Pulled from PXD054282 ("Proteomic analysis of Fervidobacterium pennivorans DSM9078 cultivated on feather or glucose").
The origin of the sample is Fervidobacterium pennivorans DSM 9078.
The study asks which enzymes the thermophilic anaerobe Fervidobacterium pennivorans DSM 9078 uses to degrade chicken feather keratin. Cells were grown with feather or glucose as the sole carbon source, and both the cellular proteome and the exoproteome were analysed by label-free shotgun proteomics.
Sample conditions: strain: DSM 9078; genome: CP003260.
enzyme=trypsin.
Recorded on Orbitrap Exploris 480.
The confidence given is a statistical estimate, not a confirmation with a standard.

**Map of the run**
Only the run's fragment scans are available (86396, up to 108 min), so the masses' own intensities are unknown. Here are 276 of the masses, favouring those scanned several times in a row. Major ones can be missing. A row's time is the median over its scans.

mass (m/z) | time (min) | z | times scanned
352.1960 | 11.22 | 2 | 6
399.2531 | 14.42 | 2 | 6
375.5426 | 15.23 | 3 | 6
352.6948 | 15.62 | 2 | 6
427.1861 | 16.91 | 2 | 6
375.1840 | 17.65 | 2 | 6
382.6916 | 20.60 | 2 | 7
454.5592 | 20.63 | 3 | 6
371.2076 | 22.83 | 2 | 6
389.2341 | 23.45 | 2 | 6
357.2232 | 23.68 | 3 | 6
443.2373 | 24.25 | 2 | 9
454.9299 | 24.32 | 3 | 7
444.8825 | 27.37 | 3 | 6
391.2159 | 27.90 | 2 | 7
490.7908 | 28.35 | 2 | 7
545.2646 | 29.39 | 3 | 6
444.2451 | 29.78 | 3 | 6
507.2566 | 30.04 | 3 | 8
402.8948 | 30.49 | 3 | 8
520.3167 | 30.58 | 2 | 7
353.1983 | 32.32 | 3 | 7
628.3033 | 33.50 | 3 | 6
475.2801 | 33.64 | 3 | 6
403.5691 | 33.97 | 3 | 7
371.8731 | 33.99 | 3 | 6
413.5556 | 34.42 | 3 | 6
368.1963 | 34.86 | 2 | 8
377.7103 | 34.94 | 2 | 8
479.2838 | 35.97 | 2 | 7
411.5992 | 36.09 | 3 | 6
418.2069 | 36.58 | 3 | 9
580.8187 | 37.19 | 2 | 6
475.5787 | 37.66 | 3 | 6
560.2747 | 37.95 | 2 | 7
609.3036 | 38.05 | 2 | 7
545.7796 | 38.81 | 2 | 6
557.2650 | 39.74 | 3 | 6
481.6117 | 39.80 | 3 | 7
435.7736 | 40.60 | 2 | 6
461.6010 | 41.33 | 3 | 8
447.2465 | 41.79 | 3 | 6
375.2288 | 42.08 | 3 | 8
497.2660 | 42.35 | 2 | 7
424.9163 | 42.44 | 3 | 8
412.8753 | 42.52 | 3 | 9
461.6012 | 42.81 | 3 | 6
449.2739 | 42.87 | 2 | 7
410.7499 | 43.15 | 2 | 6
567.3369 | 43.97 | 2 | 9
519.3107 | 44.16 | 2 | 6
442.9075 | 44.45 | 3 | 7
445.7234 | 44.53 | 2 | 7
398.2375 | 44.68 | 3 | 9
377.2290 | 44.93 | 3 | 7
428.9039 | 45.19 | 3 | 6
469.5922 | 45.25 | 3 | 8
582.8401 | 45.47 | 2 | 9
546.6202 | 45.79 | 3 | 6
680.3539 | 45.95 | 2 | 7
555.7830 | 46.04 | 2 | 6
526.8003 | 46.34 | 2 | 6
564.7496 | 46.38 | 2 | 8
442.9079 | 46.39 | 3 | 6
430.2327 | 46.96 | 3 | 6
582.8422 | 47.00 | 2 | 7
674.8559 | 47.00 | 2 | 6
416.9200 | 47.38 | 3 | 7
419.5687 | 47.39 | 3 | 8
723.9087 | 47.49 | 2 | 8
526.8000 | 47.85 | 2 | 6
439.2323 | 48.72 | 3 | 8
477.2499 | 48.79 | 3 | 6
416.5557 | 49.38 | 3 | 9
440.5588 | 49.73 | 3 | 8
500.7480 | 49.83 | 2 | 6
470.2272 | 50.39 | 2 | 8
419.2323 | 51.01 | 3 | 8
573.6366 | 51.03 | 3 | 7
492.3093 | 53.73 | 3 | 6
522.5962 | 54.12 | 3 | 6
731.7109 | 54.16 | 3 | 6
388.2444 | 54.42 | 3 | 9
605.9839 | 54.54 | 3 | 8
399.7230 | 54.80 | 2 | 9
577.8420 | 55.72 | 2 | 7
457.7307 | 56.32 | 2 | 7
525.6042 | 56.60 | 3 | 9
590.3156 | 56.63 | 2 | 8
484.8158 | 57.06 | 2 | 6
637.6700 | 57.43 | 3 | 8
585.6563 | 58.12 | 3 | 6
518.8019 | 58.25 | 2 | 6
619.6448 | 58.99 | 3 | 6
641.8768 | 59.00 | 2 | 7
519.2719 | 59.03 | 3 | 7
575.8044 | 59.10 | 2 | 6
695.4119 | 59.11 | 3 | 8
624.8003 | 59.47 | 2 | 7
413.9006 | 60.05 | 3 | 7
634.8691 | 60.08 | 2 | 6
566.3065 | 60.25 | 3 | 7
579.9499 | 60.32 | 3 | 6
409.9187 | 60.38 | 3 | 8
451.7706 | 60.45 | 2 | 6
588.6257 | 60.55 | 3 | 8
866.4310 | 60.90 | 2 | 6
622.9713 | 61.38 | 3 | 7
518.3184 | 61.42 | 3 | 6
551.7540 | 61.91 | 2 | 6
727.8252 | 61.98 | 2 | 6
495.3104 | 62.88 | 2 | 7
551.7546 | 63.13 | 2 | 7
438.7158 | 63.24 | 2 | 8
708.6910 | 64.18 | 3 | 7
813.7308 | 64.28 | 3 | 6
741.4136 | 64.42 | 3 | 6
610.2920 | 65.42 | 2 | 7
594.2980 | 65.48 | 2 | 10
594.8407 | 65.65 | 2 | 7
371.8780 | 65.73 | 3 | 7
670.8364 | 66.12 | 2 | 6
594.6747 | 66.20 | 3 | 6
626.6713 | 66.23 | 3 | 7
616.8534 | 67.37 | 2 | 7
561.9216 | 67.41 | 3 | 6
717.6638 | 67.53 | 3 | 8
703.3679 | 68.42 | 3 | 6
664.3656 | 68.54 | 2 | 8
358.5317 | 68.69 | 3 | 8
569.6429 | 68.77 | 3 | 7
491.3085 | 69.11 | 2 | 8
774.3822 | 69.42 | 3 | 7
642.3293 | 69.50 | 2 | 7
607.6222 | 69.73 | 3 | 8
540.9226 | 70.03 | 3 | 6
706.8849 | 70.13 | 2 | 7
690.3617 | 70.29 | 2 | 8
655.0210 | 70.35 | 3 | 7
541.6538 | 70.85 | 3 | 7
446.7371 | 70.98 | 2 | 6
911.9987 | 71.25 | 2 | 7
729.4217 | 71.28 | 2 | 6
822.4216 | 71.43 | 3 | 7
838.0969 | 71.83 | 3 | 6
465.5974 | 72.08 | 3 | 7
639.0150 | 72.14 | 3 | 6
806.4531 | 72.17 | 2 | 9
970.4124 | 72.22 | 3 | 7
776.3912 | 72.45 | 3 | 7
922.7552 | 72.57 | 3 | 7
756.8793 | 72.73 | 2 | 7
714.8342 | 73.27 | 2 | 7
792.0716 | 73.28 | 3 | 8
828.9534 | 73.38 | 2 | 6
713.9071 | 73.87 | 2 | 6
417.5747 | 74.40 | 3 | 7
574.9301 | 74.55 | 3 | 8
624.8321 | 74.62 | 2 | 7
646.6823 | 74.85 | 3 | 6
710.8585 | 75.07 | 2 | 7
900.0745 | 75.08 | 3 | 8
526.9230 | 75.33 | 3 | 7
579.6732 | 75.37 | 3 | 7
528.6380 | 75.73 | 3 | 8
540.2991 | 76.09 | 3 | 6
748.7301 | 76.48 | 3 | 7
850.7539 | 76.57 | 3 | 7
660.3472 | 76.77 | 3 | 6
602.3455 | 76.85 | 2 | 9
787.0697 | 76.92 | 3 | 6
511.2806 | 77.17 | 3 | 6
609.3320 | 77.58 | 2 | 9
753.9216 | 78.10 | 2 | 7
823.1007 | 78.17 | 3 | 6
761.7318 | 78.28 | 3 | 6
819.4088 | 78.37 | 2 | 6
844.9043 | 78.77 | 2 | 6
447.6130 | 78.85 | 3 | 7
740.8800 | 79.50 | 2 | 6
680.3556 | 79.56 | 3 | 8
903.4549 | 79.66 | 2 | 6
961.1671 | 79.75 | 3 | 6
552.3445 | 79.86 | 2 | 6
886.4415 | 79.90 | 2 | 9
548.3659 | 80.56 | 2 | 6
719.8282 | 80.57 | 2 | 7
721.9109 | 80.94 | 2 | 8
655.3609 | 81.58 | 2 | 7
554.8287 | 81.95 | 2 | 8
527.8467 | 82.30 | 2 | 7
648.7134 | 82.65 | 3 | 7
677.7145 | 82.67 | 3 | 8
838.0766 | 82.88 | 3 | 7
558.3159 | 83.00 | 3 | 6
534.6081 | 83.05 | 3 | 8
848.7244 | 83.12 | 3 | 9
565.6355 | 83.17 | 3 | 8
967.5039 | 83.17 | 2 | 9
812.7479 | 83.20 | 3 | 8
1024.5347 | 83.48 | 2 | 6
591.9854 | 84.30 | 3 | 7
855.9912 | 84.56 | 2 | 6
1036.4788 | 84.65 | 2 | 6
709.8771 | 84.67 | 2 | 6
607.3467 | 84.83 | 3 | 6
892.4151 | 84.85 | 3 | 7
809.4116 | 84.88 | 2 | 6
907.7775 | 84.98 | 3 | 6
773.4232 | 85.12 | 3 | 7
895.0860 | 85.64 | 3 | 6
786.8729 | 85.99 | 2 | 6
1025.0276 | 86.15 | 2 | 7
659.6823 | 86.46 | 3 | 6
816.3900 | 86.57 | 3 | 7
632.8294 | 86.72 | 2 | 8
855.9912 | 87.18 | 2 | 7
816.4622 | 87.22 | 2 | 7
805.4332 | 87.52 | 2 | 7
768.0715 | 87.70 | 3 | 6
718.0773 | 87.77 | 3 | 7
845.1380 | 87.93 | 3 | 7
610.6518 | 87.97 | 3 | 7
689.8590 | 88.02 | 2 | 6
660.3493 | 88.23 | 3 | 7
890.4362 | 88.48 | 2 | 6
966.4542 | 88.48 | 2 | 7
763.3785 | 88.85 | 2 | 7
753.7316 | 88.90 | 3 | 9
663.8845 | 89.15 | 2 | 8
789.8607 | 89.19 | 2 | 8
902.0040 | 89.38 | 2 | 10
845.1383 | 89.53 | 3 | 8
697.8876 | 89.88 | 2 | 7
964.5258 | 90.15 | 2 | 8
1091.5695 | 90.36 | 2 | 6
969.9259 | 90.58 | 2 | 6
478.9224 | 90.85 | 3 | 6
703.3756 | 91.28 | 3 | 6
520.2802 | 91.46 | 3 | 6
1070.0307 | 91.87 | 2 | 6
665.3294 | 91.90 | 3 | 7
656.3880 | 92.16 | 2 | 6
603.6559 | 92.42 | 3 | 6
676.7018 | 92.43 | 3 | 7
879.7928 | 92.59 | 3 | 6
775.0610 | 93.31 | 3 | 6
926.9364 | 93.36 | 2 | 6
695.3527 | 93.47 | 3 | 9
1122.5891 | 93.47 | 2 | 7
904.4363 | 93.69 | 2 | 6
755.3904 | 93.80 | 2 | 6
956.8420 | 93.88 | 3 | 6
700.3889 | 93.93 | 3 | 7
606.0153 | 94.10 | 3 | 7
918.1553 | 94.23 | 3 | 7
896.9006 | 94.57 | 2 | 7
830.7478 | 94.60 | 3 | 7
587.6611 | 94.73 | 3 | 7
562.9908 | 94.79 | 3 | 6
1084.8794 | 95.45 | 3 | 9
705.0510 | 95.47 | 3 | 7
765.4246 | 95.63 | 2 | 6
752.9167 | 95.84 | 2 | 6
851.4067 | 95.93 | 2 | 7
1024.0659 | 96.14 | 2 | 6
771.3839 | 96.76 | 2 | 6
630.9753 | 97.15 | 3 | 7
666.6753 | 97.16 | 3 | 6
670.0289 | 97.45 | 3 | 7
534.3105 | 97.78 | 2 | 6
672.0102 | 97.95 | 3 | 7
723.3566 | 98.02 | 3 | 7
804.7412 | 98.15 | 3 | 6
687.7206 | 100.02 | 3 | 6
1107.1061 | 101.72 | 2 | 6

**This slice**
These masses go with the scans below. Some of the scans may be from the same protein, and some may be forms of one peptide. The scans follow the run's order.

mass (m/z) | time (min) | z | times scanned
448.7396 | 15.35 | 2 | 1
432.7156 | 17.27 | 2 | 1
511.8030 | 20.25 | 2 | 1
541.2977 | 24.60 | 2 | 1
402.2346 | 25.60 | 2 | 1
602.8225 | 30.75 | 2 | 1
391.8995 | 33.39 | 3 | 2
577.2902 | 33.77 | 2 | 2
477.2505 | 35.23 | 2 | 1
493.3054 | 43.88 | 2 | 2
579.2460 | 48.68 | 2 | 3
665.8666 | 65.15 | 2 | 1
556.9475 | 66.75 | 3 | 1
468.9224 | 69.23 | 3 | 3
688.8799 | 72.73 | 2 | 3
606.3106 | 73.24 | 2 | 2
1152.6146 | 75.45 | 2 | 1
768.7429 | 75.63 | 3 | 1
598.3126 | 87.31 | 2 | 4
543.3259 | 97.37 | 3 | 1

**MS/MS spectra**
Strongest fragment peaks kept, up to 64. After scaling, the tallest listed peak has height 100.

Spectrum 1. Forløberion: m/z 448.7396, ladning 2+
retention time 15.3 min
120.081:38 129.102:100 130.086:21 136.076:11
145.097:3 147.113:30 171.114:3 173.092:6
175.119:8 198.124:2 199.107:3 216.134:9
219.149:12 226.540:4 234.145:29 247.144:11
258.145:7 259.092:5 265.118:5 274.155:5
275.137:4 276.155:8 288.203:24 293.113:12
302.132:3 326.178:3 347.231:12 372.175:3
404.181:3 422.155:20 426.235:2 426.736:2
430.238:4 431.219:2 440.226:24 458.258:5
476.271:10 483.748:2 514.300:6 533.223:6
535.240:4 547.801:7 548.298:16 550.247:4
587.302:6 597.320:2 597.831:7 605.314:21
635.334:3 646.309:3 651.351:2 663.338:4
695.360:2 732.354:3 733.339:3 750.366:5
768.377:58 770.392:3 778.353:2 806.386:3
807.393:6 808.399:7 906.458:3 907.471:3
Proposed peptides: {"KYEELSK": 0.99}
Source protein: Tetratricopeptide repeat protein (Ferpe_1284, H9UCX1)
Labelled peaks:
y_1-H2O	129.102
y_1-NH3	130.086
immonium Y	136.076
y_1	147.113
y_2-H2O	216.134
y_2	234.145
internal EE	259.092
internal YE-CO	265.118
b_2-H2O	274.155
b_2-NH3	275.137
internal YE	293.113
y_3	347.231
internal EEL	372.175
b_3-NH3	404.181
internal YEE	422.155
precursor-NH3(2+)	440.226
y_4-H2O	458.258
y_4	476.271
b_4-NH3	533.223
internal YEEL	535.240
b_4	550.247
y_5-H2O	587.302
y_5	605.314
b_5-NH3	646.309
b_5	663.338
b_6-H2O	732.354
b_6-NH3	733.339
b_6	750.366
y_6	768.377

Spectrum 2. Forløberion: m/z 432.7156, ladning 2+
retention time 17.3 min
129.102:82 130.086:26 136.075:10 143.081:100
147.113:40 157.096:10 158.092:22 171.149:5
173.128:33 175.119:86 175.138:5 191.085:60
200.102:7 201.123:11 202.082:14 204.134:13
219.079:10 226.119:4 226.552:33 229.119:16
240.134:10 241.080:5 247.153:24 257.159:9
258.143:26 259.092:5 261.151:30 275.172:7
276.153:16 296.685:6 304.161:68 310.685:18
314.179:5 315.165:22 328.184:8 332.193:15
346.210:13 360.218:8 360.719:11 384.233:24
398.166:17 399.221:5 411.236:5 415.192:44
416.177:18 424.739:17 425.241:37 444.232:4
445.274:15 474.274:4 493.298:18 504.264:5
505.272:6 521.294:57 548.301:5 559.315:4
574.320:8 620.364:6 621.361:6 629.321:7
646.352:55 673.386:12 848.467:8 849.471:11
Proposed peptides: {"SMSNLQGK": 0.99}
Source protein: Tetratricopeptide repeat protein (Ferpe_1284, H9UCX1)
Labelled peaks:
y_1-H2O	129.102
y_1-NH3	130.086
y_1	147.113
a_2	191.085
y_2	204.134
b_2	219.079
y_3-H2O	314.179
y_3-NH3	315.165
y_3	332.193
y_4	445.274
y_5	559.315
y_6-NH3	629.321
y_6	646.352
Probably mixed in: RINHVVEVAQK, charge 3, m/z 431.59; its peaks: y_2 275.172, y_3 346.210, b_3 384.233, b_4 521.294, y_5 574.320, b_5 620.364, y_6 673.386, b_7 848.467

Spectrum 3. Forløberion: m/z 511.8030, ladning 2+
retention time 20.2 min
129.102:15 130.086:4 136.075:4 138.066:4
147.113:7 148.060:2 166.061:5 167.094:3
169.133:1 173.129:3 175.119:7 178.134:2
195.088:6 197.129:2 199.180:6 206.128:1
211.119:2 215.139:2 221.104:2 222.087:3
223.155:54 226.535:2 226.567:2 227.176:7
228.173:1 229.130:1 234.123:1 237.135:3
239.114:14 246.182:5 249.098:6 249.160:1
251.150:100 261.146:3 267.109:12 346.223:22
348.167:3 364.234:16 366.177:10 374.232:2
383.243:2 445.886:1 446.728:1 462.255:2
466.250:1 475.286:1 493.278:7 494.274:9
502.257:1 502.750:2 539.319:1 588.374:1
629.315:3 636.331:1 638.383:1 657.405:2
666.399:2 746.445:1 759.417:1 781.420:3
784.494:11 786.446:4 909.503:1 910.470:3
Proposed peptides: {"THPVLTQVK": 0.90}
Source protein: Tetratricopeptide repeat protein (Ferpe_1284, H9UCX1)
Labelled peaks:
y_1-H2O	129.102
y_1-NH3	130.086
y_1	147.113
a_2	211.119
b_2-H2O	221.104
b_2	239.114
y_2	246.182
y_4	475.286
y_5	588.374
b_7-H2O	759.417
y_7	784.494

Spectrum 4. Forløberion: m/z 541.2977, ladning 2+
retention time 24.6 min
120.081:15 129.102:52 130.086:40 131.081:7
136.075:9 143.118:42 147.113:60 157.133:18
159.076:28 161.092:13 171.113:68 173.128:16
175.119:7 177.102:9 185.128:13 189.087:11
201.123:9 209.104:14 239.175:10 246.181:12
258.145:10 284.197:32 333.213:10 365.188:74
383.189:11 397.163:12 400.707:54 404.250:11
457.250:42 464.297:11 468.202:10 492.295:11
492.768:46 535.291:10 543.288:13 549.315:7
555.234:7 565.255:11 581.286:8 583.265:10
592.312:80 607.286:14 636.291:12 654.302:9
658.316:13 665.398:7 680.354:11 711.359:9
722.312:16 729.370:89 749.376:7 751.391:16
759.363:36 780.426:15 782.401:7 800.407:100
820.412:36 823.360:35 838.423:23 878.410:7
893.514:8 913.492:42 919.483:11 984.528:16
Proposed peptides: {"TSLDYINKK": 0.90}
Source protein: Tetratricopeptide repeat protein (Ferpe_1284, H9UCX1)
Labelled peaks:
y_1-H2O	129.102
y_1-NH3	130.086
immonium Y	136.075
y_1	147.113
a_2	161.092
b_2	189.087
y_5	665.398
y_6	780.426
y_7	893.514

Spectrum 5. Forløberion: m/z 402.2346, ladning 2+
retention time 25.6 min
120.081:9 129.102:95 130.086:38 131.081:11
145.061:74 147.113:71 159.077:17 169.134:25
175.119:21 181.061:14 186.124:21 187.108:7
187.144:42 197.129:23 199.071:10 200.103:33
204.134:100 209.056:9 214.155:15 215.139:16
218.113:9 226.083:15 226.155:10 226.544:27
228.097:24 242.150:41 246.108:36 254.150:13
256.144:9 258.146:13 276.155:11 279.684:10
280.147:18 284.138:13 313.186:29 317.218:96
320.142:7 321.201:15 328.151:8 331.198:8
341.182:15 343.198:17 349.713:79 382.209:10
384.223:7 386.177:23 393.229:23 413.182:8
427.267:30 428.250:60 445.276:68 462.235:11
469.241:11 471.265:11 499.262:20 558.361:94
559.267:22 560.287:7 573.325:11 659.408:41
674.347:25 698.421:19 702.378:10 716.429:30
Proposed peptides: {"SGTLQLGK": 0.99}
Source protein: Tetratricopeptide repeat protein (Ferpe_1284, H9UCX1)
Labelled peaks:
y_1-H2O	129.102
y_1-NH3	130.086
internal GT-CO	131.081
b_2	145.061
y_1	147.113
internal GT	159.077
y_2-H2O	186.124
y_2-NH3	187.108
internal TL-CO	187.144
internal TL-H2O	197.129
y_2	204.134
internal LQ-CO	214.155
internal TL	215.139
a_3	218.113
b_3-H2O	228.097
internal LQ	242.150
b_3	246.108
y_5(2+)	279.684
y_3	317.218
y_6-H2O(2+)	321.201
b_4-H2O	341.182
internal TLQ	343.198
y_7-H2O(2+)	349.713
precursor-H2O(2+)	393.229
y_4-H2O	427.267
y_4-NH3	428.250
y_4	445.276
b_5-H2O	469.241
y_5	558.361
y_6	659.408
y_7-H2O	698.421
y_7	716.429

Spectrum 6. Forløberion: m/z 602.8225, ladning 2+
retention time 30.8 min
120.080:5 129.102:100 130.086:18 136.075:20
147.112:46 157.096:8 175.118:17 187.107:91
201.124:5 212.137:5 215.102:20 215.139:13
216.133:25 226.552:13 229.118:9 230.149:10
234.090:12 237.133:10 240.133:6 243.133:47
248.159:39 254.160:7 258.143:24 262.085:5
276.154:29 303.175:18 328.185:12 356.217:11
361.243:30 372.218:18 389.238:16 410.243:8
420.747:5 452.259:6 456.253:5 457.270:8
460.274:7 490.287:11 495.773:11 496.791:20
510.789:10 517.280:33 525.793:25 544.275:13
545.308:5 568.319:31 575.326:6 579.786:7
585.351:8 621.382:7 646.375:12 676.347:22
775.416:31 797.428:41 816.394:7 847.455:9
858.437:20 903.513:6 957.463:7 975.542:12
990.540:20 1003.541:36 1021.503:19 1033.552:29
Proposed peptides: {"DVSKVSEALEK": 0.99}
Source protein: Tetratricopeptide repeat protein (Ferpe_1284, H9UCX1)
Labelled peaks:
y_1-H2O	129.102
y_1-NH3	130.086
y_1	147.112
a_2	187.107
b_2	215.102
y_2-H2O	258.143
y_2	276.154
y_3	389.238
y_8(2+)	452.259
y_4	460.274
y_9(2+)	495.773
y_10(2+)	545.308
y_6	676.347
y_7	775.416
y_8	903.513
y_9	990.540

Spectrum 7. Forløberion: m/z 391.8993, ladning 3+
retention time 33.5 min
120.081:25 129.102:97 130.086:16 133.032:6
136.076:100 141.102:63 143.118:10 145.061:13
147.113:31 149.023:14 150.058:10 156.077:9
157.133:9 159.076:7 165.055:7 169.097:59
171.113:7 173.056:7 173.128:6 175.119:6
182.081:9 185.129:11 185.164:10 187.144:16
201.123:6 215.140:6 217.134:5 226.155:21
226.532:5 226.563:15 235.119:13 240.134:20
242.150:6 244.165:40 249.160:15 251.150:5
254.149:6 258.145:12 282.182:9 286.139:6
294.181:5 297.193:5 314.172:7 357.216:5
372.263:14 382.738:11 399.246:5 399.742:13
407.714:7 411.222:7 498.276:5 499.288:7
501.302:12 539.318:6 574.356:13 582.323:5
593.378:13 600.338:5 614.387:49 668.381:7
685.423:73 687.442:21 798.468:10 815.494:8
Relative to scan 5, the neutral mass is about 370.22 Da heavier. Shared peaks include that scan's b_2 and y_1. Shifted by that mass: that scan's y_2 to 574.356 (y_5 here), y_3 to 687.442 (y_6 here), y_4 to 815.494 (y_7 here).
Proposed peptides: {"SGTLQLGKLEK": 0.90}
Source protein: Tetratricopeptide repeat protein (Ferpe_1284, H9UCX1)
Labelled peaks:
y_1-H2O	129.102
y_1-NH3	130.086
b_2	145.061
y_1	147.113
y_2-H2O	258.145
y_7-H2O(2+)	399.246
y_7-NH3(2+)	399.742
y_5	574.356
b_6-H2O	582.323
b_6	600.338
y_6	687.442
y_7-NH3	798.468
y_7	815.494

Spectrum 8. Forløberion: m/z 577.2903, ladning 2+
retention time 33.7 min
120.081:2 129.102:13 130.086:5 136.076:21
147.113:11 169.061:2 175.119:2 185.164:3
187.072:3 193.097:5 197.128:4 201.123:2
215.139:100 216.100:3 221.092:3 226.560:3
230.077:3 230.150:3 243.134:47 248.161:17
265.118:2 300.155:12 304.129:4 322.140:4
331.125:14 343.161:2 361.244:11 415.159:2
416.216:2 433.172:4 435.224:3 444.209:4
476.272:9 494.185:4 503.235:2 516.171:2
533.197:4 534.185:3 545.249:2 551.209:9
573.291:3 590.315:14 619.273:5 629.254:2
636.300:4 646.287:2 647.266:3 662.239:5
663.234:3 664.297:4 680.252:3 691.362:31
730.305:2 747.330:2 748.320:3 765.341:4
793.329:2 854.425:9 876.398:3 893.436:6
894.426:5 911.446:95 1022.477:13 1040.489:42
Proposed peptides: {"IEGYTNDITK": 0.99}
Source protein: Tetratricopeptide repeat protein (Ferpe_1284, H9UCX1)
Labelled peaks:
y_1-H2O	129.102
y_1-NH3	130.086
immonium Y	136.076
y_1	147.113
internal EG-H2O	169.061
internal EG	187.072
internal GY-CO	193.097
a_2	215.139
internal GY	221.092
internal ND	230.077
y_2-H2O	230.150
b_2	243.134
y_2	248.161
internal YT	265.118
b_3	300.155
internal GYT-H2O	304.129
internal GYT	322.140
internal TND	331.125
internal NDI	343.161
y_3	361.244
internal TNDI	444.209
y_4	476.272
internal YTND	494.185
y_5-NH3	573.291
y_5	590.315
y_6	691.362
a_7	765.341
b_7	793.329
y_7	854.425
y_8-H2O	893.436
y_8-NH3	894.426
y_8	911.446
y_9-H2O	1022.477
y_9	1040.489

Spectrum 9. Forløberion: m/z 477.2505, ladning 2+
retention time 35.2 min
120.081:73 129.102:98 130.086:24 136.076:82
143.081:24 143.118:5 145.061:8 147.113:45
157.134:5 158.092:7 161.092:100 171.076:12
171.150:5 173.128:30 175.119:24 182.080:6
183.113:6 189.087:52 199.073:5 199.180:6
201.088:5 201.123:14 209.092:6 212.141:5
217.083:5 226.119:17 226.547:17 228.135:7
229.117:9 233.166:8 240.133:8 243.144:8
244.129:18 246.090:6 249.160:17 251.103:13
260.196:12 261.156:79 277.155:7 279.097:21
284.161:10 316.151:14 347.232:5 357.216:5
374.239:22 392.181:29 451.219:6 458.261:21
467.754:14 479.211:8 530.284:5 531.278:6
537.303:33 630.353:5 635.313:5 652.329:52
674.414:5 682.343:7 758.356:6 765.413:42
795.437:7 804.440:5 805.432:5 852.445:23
Relative to scan 4, the neutral mass is about 128.09 Da lighter. Shared peaks include scan 4's b_2 and y_1. Moved by the same mass: that scan's y_5 to 537.303 (y_4 here), y_6 to 652.329 (y_5 here), y_7 to 765.413 (y_6 here).
Proposed peptides: {"TSLDYINK": 0.99}
Source protein: Tetratricopeptide repeat protein (Ferpe_1284, H9UCX1)
Labelled peaks:
y_1-H2O	129.102
y_1-NH3	130.086
immonium Y	136.076
y_1	147.113
a_2	161.092
b_2-H2O	171.076
internal SL-CO	173.128
internal SL-H2O	183.113
b_2	189.087
internal SL	201.123
internal IN	228.135
internal LD	229.117
y_2-H2O	243.144
y_2-NH3	244.129
internal YI-CO	249.160
internal DY-CO	251.103
y_2	261.156
internal YI	277.155
internal DY	279.097
b_3-H2O	284.161
internal SLD	316.151
y_3-NH3	357.216
y_3	374.239
internal LDY	392.181
internal SLDY	479.211
y_4	537.303
y_5	652.329
y_6	765.413
y_7	852.445

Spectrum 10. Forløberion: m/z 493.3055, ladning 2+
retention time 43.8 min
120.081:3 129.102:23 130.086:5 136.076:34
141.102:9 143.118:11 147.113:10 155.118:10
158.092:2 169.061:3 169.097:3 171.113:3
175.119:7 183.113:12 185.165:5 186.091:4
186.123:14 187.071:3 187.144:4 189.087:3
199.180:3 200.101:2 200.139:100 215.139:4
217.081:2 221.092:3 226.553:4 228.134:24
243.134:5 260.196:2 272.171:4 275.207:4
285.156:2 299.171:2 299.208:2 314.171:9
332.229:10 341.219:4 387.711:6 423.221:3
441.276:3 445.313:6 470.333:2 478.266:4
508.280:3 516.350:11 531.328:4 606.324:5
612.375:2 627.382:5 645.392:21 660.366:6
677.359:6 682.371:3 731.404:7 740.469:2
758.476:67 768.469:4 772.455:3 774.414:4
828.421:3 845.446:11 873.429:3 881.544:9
Proposed peptides: {"NILEALGKK": 0.99}
Source protein: Tetratricopeptide repeat protein (Ferpe_1284, H9UCX1)
Labelled peaks:
y_1-H2O	129.102
y_1-NH3	130.086
internal LG-CO	143.118
y_1	147.113
internal LG	171.113
internal GK	186.123
a_2	200.139
internal LE-CO	215.139
b_2	228.134
internal LE	243.134
y_2	275.207
internal LGK	299.208
internal LEA	314.171
y_3	332.229
b_3	341.219
y_4	445.313
y_5	516.350
y_6-H2O	627.382
y_6	645.392
y_7-H2O	740.469
y_7	758.476
Probably mixed in: EGLYGINAEEVKR, charge 3, m/z 493.26; its peaks: y_1 175.119, b_2 187.071, y_4 531.328, y_5 660.366, y_6 731.404, y_7 845.446

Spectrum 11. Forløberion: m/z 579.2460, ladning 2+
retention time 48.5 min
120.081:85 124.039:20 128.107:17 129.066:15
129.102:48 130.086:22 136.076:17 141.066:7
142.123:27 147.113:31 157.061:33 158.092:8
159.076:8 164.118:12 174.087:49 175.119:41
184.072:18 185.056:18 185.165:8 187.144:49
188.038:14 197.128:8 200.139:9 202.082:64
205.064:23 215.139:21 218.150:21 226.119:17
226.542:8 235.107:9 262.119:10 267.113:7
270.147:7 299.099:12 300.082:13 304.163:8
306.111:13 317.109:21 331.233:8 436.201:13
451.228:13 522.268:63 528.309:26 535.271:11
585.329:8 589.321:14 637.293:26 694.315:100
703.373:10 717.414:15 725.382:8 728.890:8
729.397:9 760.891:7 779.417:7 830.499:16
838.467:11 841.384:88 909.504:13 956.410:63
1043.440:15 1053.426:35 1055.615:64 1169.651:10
Proposed peptides: {"NSDFGDAFER": 0.99}
Source protein: Tetratricopeptide repeat protein (Ferpe_1284, H9UCX1)
Labelled peaks:
immonium F	120.081
y_1-NH3	158.092
a_2	174.087
y_1	175.119
b_2-H2O	184.072
b_2-NH3	185.056
b_2	202.082
b_3-H2O	299.099
b_3-NH3	300.082
y_2	304.163
b_3	317.109
y_3	451.228
y_4	522.268
y_5	637.293
y_6	694.315
y_7	841.384
y_8	956.410
y_9	1043.440
Probably mixed in: ITGM[Oxidation]FNPQLKEELAK, charge 3, m/z 578.97; its peaks: y_1 147.113, b_2 215.139, y_2 218.150, y_3 331.233, y_5 589.321, y_6 717.414, y_7 830.499, y_9 1055.615, y_10 1169.651

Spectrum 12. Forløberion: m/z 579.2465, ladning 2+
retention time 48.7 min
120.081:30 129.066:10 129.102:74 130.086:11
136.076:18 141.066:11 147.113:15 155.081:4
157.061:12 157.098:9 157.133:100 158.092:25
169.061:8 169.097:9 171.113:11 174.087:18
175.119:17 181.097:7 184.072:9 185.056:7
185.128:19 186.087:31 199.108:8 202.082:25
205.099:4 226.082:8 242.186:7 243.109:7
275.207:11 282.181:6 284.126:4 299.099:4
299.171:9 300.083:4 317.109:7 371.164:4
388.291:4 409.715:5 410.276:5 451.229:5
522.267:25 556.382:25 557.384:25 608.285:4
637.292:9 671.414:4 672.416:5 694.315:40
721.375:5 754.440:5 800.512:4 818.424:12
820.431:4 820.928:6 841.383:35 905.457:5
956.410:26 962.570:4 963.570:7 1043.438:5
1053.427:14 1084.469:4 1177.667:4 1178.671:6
Same precursor as scan 11 and at about the same time. The peaks in common include that scan's y_1, y_3, y_4, y_5, y_6, y_7, y_8 and y_9.
Proposed peptides: {"NSDFGDAFER": 0.99}
Source protein: Tetratricopeptide repeat protein (Ferpe_1284, H9UCX1)
Labelled peaks:
immonium F	120.081
y_1-NH3	158.092
a_2	174.087
y_1	175.119
b_2-H2O	184.072
b_2-NH3	185.056
b_2	202.082
b_3-H2O	299.099
b_3-NH3	300.083
b_3	317.109
y_3	451.229
y_4	522.267
y_5	637.292
y_6	694.315
y_7	841.383
y_8	956.410
y_9	1043.438

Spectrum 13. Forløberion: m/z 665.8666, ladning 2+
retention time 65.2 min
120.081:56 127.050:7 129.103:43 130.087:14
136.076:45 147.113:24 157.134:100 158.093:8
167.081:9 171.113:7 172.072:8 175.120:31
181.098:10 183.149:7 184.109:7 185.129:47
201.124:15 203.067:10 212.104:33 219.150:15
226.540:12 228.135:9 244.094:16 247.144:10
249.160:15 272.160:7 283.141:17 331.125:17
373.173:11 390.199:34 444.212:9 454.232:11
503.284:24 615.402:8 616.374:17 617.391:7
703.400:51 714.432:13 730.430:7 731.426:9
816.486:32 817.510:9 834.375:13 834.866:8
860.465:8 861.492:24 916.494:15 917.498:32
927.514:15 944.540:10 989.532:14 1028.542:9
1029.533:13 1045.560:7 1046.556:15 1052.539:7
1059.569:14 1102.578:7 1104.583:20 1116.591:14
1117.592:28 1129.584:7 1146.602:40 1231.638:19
Proposed peptides: {"ALSDQLSLINEK": 0.99}
Source protein: Tetratricopeptide repeat protein (Ferpe_1284, H9UCX1)
Labelled peaks:
y_1-H2O	129.103
y_1-NH3	130.087
y_1	147.113
a_2	157.134
b_2	185.129
b_3	272.160
internal SDQ	331.125
y_3-NH3	373.173
y_3	390.199
internal LSDQ	444.212
y_4	503.284
y_5	616.374
y_6	703.400
y_7	816.486
y_8-NH3	927.514
y_8	944.540
y_9	1059.569
y_10-NH3	1129.584
y_10	1146.602

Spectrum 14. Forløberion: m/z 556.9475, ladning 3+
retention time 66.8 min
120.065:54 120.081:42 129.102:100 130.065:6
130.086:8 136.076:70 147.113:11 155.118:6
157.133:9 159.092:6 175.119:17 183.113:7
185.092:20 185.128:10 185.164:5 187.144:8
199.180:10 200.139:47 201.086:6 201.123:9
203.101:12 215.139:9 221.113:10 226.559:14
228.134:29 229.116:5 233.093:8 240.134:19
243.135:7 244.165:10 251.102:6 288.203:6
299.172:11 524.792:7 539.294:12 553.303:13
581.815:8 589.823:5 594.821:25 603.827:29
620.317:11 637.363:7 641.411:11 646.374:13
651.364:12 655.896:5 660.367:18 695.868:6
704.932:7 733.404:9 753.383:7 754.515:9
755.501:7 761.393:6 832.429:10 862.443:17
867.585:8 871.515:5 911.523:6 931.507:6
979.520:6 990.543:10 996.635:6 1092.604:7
Proposed peptides: {"YDDTALKELSMQVR": 0.99}
Source protein: Tetratricopeptide repeat protein (Ferpe_1284, H9UCX1)
Labelled peaks:
immonium Y	136.076
y_1	175.119
a_2	251.102
y_5	620.317
y_12(2+)	695.868
y_6	733.404
y_13(2+)	753.383
y_7	862.443
y_8	990.543

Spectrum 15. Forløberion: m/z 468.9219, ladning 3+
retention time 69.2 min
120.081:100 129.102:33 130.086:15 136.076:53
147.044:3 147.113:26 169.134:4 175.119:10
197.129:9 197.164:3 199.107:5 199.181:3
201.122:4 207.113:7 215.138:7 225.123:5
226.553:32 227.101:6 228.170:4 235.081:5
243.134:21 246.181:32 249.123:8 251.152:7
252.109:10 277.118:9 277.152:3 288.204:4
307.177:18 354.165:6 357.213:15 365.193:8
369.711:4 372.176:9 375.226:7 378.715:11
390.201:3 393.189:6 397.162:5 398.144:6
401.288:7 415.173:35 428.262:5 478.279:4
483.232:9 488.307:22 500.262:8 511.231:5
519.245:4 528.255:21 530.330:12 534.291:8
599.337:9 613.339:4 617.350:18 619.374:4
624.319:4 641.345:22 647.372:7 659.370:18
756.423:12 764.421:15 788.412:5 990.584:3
Proposed peptides: {"YNHLLFELEVK": 0.99}
Source protein: Tetratricopeptide repeat protein (Ferpe_1284, H9UCX1)
Labelled peaks:
immonium F	120.081
y_1-H2O	129.102
y_1-NH3	130.086
immonium Y	136.076
y_1	147.113
internal EL-CO	215.138
internal EL-H2O	225.123
y_2-H2O	228.170
internal EL	243.134
y_2	246.181
internal FE-CO	249.123
internal HL	251.152
internal NH	252.109
internal FE	277.118
internal ELE-H2O	354.165
y_3-H2O	357.213
internal NHL	365.193
internal ELE	372.176
y_3	375.226
internal LFE	390.201
b_3-H2O	397.162
b_3-NH3	398.144
b_3	415.173
internal NHLL	478.279
y_4	488.307
a_4	500.262
b_4-NH3	511.231
internal FELE	519.245
b_4	528.255
y_5-H2O	599.337
y_5	617.350
b_5-NH3	624.319
b_5	641.345
y_6	764.421
b_6	788.412
y_8	990.584

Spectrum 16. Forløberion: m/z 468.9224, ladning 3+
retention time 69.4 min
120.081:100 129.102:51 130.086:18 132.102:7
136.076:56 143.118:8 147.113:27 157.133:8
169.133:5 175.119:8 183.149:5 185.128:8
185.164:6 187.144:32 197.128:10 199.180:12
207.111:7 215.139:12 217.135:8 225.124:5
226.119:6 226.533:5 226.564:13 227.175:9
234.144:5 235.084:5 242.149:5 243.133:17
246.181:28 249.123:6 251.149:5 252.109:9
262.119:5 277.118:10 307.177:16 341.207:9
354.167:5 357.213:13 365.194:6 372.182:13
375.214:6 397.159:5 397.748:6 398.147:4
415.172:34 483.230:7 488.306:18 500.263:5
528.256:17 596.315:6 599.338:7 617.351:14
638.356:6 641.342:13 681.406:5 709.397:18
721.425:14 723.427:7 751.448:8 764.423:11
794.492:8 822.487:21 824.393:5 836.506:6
Same precursor as scan 15 and at about the same time. Recurring here: scan 15's b_3, b_4, b_5, y_1, y_2, y_4, y_5 and y_6.
Proposed peptides: {"YNHLLFELEVK": 0.99}
Source protein: Tetratricopeptide repeat protein (Ferpe_1284, H9UCX1)
Labelled peaks:
immonium F	120.081
y_1-H2O	129.102
y_1-NH3	130.086
immonium Y	136.076
y_1	147.113
internal LL-CO	199.180
internal EL-CO	215.139
internal EL-H2O	225.124
internal LL	227.175
internal EL	243.133
y_2	246.181
internal FE-CO	249.123
internal HL	251.149
internal NH	252.109
internal FE	277.118
y_3-H2O	357.213
internal NHL	365.194
b_3-H2O	397.159
b_3-NH3	398.147
b_3	415.172
y_4	488.306
a_4	500.263
b_4	528.256
y_5-H2O	599.338
y_5	617.351
b_5	641.342
y_6	764.423

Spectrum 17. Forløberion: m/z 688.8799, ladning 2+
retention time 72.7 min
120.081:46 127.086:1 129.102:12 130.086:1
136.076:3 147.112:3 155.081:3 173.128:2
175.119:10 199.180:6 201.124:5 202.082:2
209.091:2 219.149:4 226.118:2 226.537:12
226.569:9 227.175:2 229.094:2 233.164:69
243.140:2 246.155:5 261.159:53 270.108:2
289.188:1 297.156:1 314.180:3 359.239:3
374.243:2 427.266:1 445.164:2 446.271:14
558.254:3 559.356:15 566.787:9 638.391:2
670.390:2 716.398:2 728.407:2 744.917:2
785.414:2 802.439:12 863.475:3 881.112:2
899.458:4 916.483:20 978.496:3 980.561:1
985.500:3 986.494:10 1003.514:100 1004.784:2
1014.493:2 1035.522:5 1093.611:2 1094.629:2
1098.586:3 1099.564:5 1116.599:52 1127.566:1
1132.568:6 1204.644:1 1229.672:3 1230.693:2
Proposed peptides: {"FLISNNEISLAR": 0.50, "FLISNNELSLAR": 0.50}
Source protein: Tetratricopeptide repeat protein (Ferpe_1284, H9UCX1)
Labelled peaks under the best match:
immonium F	120.081
internal IS-CO	173.128
y_1	175.119
internal LI-CO	199.180
internal IS	201.124
internal SN	202.082
internal LI	227.175
internal NN	229.094
a_2	233.164
y_2	246.155
b_2	261.159
y_3	359.239
b_3	374.243
internal SNNE	445.164
y_4	446.271
y_5	559.356
y_6-H2O	670.390
y_7-NH3	785.414
y_7	802.439
y_8-NH3	899.458
y_8	916.483
y_9-H2O	985.500
y_9-NH3	986.494
y_9	1003.514
y_10-H2O	1098.586
y_10-NH3	1099.564
y_10	1116.599
y_11	1229.672

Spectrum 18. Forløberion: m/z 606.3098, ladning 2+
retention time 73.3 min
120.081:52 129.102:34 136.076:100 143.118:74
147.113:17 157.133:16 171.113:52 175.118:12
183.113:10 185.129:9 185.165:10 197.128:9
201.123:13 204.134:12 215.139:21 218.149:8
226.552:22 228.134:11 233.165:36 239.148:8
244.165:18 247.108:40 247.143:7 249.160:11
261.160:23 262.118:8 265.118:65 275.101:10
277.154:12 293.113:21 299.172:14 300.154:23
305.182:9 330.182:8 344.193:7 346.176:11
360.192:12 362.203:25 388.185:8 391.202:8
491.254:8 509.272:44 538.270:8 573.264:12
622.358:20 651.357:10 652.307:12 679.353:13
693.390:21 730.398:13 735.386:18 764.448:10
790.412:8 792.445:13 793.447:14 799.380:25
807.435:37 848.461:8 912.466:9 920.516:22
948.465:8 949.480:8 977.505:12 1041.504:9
Proposed peptides: {"AVEIFNFM[Oxidation]PK": 0.99}
Source protein: Tetratricopeptide repeat protein (Ferpe_1284, H9UCX1)
Labelled peaks:
immonium F	120.081
y_1-H2O	129.102
a_2	143.118
y_1	147.113
b_2	171.113
y_2	244.165
b_3	300.154
y_3	391.202
y_4	538.270
y_5	652.307
y_6-CH4SO	735.386
y_6	799.380
y_7-CH4SO	848.461
y_7	912.466
y_8-CH4SO	977.505
y_8	1041.504
Probably mixed in: EYLNAIFGTGK, charge 2, m/z 606.82; its peaks: y_2 204.134, b_2 293.113, y_3 305.182, y_4 362.203, y_5 509.272, y_6 622.358, y_7 693.390, y_8 807.435, y_9 920.516

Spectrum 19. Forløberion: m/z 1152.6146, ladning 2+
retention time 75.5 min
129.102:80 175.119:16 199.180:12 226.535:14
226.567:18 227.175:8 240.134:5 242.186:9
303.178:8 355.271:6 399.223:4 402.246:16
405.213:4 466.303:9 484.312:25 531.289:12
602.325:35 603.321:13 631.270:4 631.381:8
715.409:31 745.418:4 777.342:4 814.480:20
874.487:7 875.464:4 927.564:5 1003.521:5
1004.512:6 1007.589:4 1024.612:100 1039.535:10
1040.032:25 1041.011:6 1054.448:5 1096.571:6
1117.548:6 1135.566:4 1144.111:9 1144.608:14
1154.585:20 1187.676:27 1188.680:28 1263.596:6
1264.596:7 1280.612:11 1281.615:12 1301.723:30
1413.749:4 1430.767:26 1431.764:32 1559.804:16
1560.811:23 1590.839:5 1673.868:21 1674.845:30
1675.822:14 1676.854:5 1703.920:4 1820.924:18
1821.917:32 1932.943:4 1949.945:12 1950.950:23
Proposed peptides: {"ILKEFNEENYPIVIAEVQR": 0.99}
Source protein: Tetratricopeptide repeat protein (Ferpe_1284, H9UCX1)
Labelled peaks:
y_1	175.119
a_2	199.180
b_2	227.175
internal LK	242.186
y_2	303.178
b_3	355.271
y_3	402.246
internal KEF	405.213
b_4-H2O	466.303
b_4	484.312
y_4	531.289
y_5	602.325
b_5	631.381
y_6	715.409
b_6	745.418
y_7	814.480
y_8	927.564
b_8	1003.521
y_9-NH3	1007.589
y_9	1024.612
y_17(2+)	1039.535
b_9	1117.548
precursor-NH3(2+)	1144.111
precursor-NH3(2+)+i	1144.608
y_10	1187.676
y_10+i	1188.680
b_10-NH3	1263.596
b_10-NH3+i	1264.596
b_10	1280.612
b_10+i	1281.615
y_11	1301.723
y_12-NH3	1413.749
y_12	1430.767
y_12+i	1431.764
y_13	1559.804
y_13+i	1560.811
y_14	1673.868
y_15	1820.924
y_15+i	1821.917
y_16-NH3	1932.943
y_16	1949.945
y_16+i	1950.950

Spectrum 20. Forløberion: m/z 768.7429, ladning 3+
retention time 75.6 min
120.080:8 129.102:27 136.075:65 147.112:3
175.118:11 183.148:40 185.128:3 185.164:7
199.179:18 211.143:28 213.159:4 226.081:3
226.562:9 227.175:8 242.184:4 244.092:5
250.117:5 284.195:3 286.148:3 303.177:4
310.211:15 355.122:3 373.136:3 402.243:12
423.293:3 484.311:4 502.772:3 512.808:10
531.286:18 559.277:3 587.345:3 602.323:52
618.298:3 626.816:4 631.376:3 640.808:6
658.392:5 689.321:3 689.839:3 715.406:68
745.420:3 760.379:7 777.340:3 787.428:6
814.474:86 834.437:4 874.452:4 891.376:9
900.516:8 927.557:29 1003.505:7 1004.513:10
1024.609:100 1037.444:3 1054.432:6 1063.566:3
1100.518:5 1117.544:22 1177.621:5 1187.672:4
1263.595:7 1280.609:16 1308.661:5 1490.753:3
The same neutral mass as scan 19, in a different charge state and at about the same time. Shared peaks include scan 19's y_3, y_4, y_5, y_6, y_7, y_8, y_9 and y_10.
Proposed peptides: {"ILKEFNEENYPIVIAEVQR": 0.99}
Source protein: Tetratricopeptide repeat protein (Ferpe_1284, H9UCX1)
Labelled peaks:
immonium F	120.080
immonium Y	136.075
y_1	175.118
internal PI-CO	183.148
internal IA	185.128
internal IV-CO	185.164
a_2	199.179
internal PI	211.143
internal IV	213.159
internal NE-H2O	226.081
b_2	227.175
internal LK	242.184
internal NE	244.092
internal VIA	284.195
y_2-NH3	286.148
y_2	303.177
internal PIV	310.211
internal NEE-H2O	355.122
internal NEE	373.136
y_3	402.243
internal PIVI	423.293
b_4	484.311
y_9(2+)	512.808
y_4	531.286
b_9(2+)	559.277
y_5	602.323
b_5	631.376
b_10(2+)	640.808
y_6	715.406
b_6	745.420
y_7	814.474
y_8	927.557
b_8	1003.505
y_9	1024.609
b_9-NH3	1100.518
b_9	1117.544
y_10	1187.672
b_10	1280.609
b_12	1490.753
Probably mixed in: QTMNYLEAGIELR, charge 2, m/z 769.39; its peaks: y_5 587.345, y_7 787.428, y_8 900.516, y_9 1063.566, y_10 1177.621, y_11 1308.661

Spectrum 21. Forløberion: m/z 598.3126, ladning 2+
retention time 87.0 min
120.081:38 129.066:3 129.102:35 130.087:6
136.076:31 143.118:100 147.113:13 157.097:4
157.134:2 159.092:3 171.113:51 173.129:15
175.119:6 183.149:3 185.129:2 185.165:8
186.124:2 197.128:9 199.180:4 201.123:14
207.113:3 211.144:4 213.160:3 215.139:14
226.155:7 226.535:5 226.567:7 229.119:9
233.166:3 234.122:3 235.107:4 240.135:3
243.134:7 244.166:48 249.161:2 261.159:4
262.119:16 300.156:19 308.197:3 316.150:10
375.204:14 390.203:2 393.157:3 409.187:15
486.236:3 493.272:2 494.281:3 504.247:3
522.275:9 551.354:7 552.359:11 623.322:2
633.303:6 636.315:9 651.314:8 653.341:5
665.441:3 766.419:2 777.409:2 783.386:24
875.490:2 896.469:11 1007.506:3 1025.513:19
Compared with scan 18, this peptide measures about 15.99 Da lighter. Recurring here: scan 18's b_2, b_3, y_1 and y_2. Moved by the same mass: scan 18's y_3 to 375.204, y_4 to 522.275, y_5 to 636.315, y_6 to 783.386, y_7 to 896.469.
Proposed peptides: {"AVEIFNFMPK": 0.99}
Source protein: Tetratricopeptide repeat protein (Ferpe_1284, H9UCX1)
Labelled peaks:
immonium F	120.081
y_1-H2O	129.102
y_1-NH3	130.087
a_2	143.118
y_1	147.113
b_2	171.113
internal VE-CO	201.123
internal EI-CO	215.139
y_2-H2O	226.155
internal VE	229.119
internal IF-CO	233.166
internal FN-CO	234.122
internal EI	243.134
y_2	244.166
internal IF	261.159
internal FN	262.119
b_3	300.156
y_3	375.204
internal EIF	390.203
internal NFM	393.157
internal FNF	409.187
internal EIFN	504.247
y_4	522.275
y_5	636.315
y_6	783.386
y_7	896.469
y_8-H2O	1007.506
y_8	1025.513

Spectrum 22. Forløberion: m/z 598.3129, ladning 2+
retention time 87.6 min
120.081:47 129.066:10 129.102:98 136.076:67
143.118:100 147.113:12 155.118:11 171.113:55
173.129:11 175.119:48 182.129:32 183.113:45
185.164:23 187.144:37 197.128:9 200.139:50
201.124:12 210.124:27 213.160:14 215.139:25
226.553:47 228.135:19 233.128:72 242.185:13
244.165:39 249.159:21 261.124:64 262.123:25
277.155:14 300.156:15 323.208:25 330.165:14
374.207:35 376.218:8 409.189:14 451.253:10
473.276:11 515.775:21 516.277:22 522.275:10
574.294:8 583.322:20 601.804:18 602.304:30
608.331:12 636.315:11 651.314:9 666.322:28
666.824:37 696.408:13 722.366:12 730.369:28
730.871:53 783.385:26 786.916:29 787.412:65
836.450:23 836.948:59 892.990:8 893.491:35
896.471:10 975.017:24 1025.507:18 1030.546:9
The same precursor as scan 21. The peaks in common include scan 21's b_3, y_1, y_2, y_4, y_5, y_6, y_7 and y_8.
Proposed peptides: {"AVEIFNFMPK": 0.99}
Source protein: Tetratricopeptide repeat protein (Ferpe_1284, H9UCX1)
Labelled peaks:
immonium F	120.081
y_1-H2O	129.102
a_2	143.118
y_1	147.113
b_2	171.113
y_2	244.165
b_3	300.156
y_4	522.275
y_5	636.315
y_6	783.385
y_7	896.471
y_8	1025.507

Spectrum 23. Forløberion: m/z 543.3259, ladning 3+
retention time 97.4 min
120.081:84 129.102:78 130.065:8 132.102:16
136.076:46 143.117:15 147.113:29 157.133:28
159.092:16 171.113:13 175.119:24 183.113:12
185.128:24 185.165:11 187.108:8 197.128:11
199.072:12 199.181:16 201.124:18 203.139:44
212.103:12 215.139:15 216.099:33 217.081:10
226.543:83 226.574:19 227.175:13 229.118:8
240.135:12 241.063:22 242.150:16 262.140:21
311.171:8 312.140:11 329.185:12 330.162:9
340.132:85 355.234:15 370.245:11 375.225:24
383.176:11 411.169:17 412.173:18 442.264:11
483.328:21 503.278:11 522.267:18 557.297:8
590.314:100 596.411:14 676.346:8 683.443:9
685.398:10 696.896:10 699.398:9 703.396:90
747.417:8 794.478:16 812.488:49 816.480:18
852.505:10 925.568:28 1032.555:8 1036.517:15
Proposed peptides: {"KIQLLSEILSQLDK": 0.99}
Source protein: Tetratricopeptide repeat protein (Ferpe_1284, H9UCX1)
Labelled peaks:
y_1-H2O	129.102
y_1	147.113
y_2	262.140
internal IQL	355.234
b_3	370.245
y_3	375.225
internal QLLS	442.264
b_4	483.328
y_4	503.278
y_5	590.314
b_5	596.411
b_6	683.443
y_6	703.396
b_7-H2O	794.478
b_7	812.488
y_7	816.480
b_8	925.568
y_9	1032.555

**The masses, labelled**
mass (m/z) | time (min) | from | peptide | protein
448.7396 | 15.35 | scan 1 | KYEELSK | Tetratricopeptide repeat protein (H9UCX1)
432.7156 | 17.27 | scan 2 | SMSNLQGK | Tetratricopeptide repeat protein (H9UCX1)
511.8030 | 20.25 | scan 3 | THPVLTQVK | Tetratricopeptide repeat protein (H9UCX1)
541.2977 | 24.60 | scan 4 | TSLDYINKK | Tetratricopeptide repeat protein (H9UCX1)
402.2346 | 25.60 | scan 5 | SGTLQLGK | Tetratricopeptide repeat protein (H9UCX1)
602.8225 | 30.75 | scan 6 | DVSKVSEALEK | Tetratricopeptide repeat protein (H9UCX1)
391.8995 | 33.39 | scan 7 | SGTLQLGKLEK | Tetratricopeptide repeat protein (H9UCX1)
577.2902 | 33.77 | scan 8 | IEGYTNDITK | Tetratricopeptide repeat protein (H9UCX1)
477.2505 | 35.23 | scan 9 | TSLDYINK | Tetratricopeptide repeat protein (H9UCX1)
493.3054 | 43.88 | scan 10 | NILEALGKK | Tetratricopeptide repeat protein (H9UCX1)
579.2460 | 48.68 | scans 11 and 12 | NSDFGDAFER | Tetratricopeptide repeat protein (H9UCX1)
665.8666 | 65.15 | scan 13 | ALSDQLSLINEK | Tetratricopeptide repeat protein (H9UCX1)
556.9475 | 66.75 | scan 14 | YDDTALKELSMQVR | Tetratricopeptide repeat protein (H9UCX1)
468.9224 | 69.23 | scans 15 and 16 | YNHLLFELEVK | Tetratricopeptide repeat protein (H9UCX1)
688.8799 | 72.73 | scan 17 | FLISNNEISLAR (I or L uncertain) | Tetratricopeptide repeat protein (H9UCX1)
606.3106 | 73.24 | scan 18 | AVEIFNFM[Oxidation]PK | Tetratricopeptide repeat protein (H9UCX1)
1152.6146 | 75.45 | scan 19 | ILKEFNEENYPIVIAEVQR | Tetratricopeptide repeat protein (H9UCX1)
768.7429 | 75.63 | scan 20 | ILKEFNEENYPIVIAEVQR | Tetratricopeptide repeat protein (H9UCX1)
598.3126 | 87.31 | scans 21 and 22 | AVEIFNFMPK | Tetratricopeptide repeat protein (H9UCX1)
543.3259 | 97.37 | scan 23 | KIQLLSEILSQLDK | Tetratricopeptide repeat protein (H9UCX1)

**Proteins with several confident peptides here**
- Scans 1, 2, 3, 4, 5, 6, 7, 8, 9, 10, 11, 12, 13, 14, 15, 16, 17, 18, 19, 20, 21, 22 and 23: 18 peptides of Tetratricopeptide repeat protein (Ferpe_1284, H9UCX1). These scans cover residues 5-14, 25-56, 63-72, 88-117, 144-166, 201-236, 243-251, 266-277 and 310-323 of its 697 residues.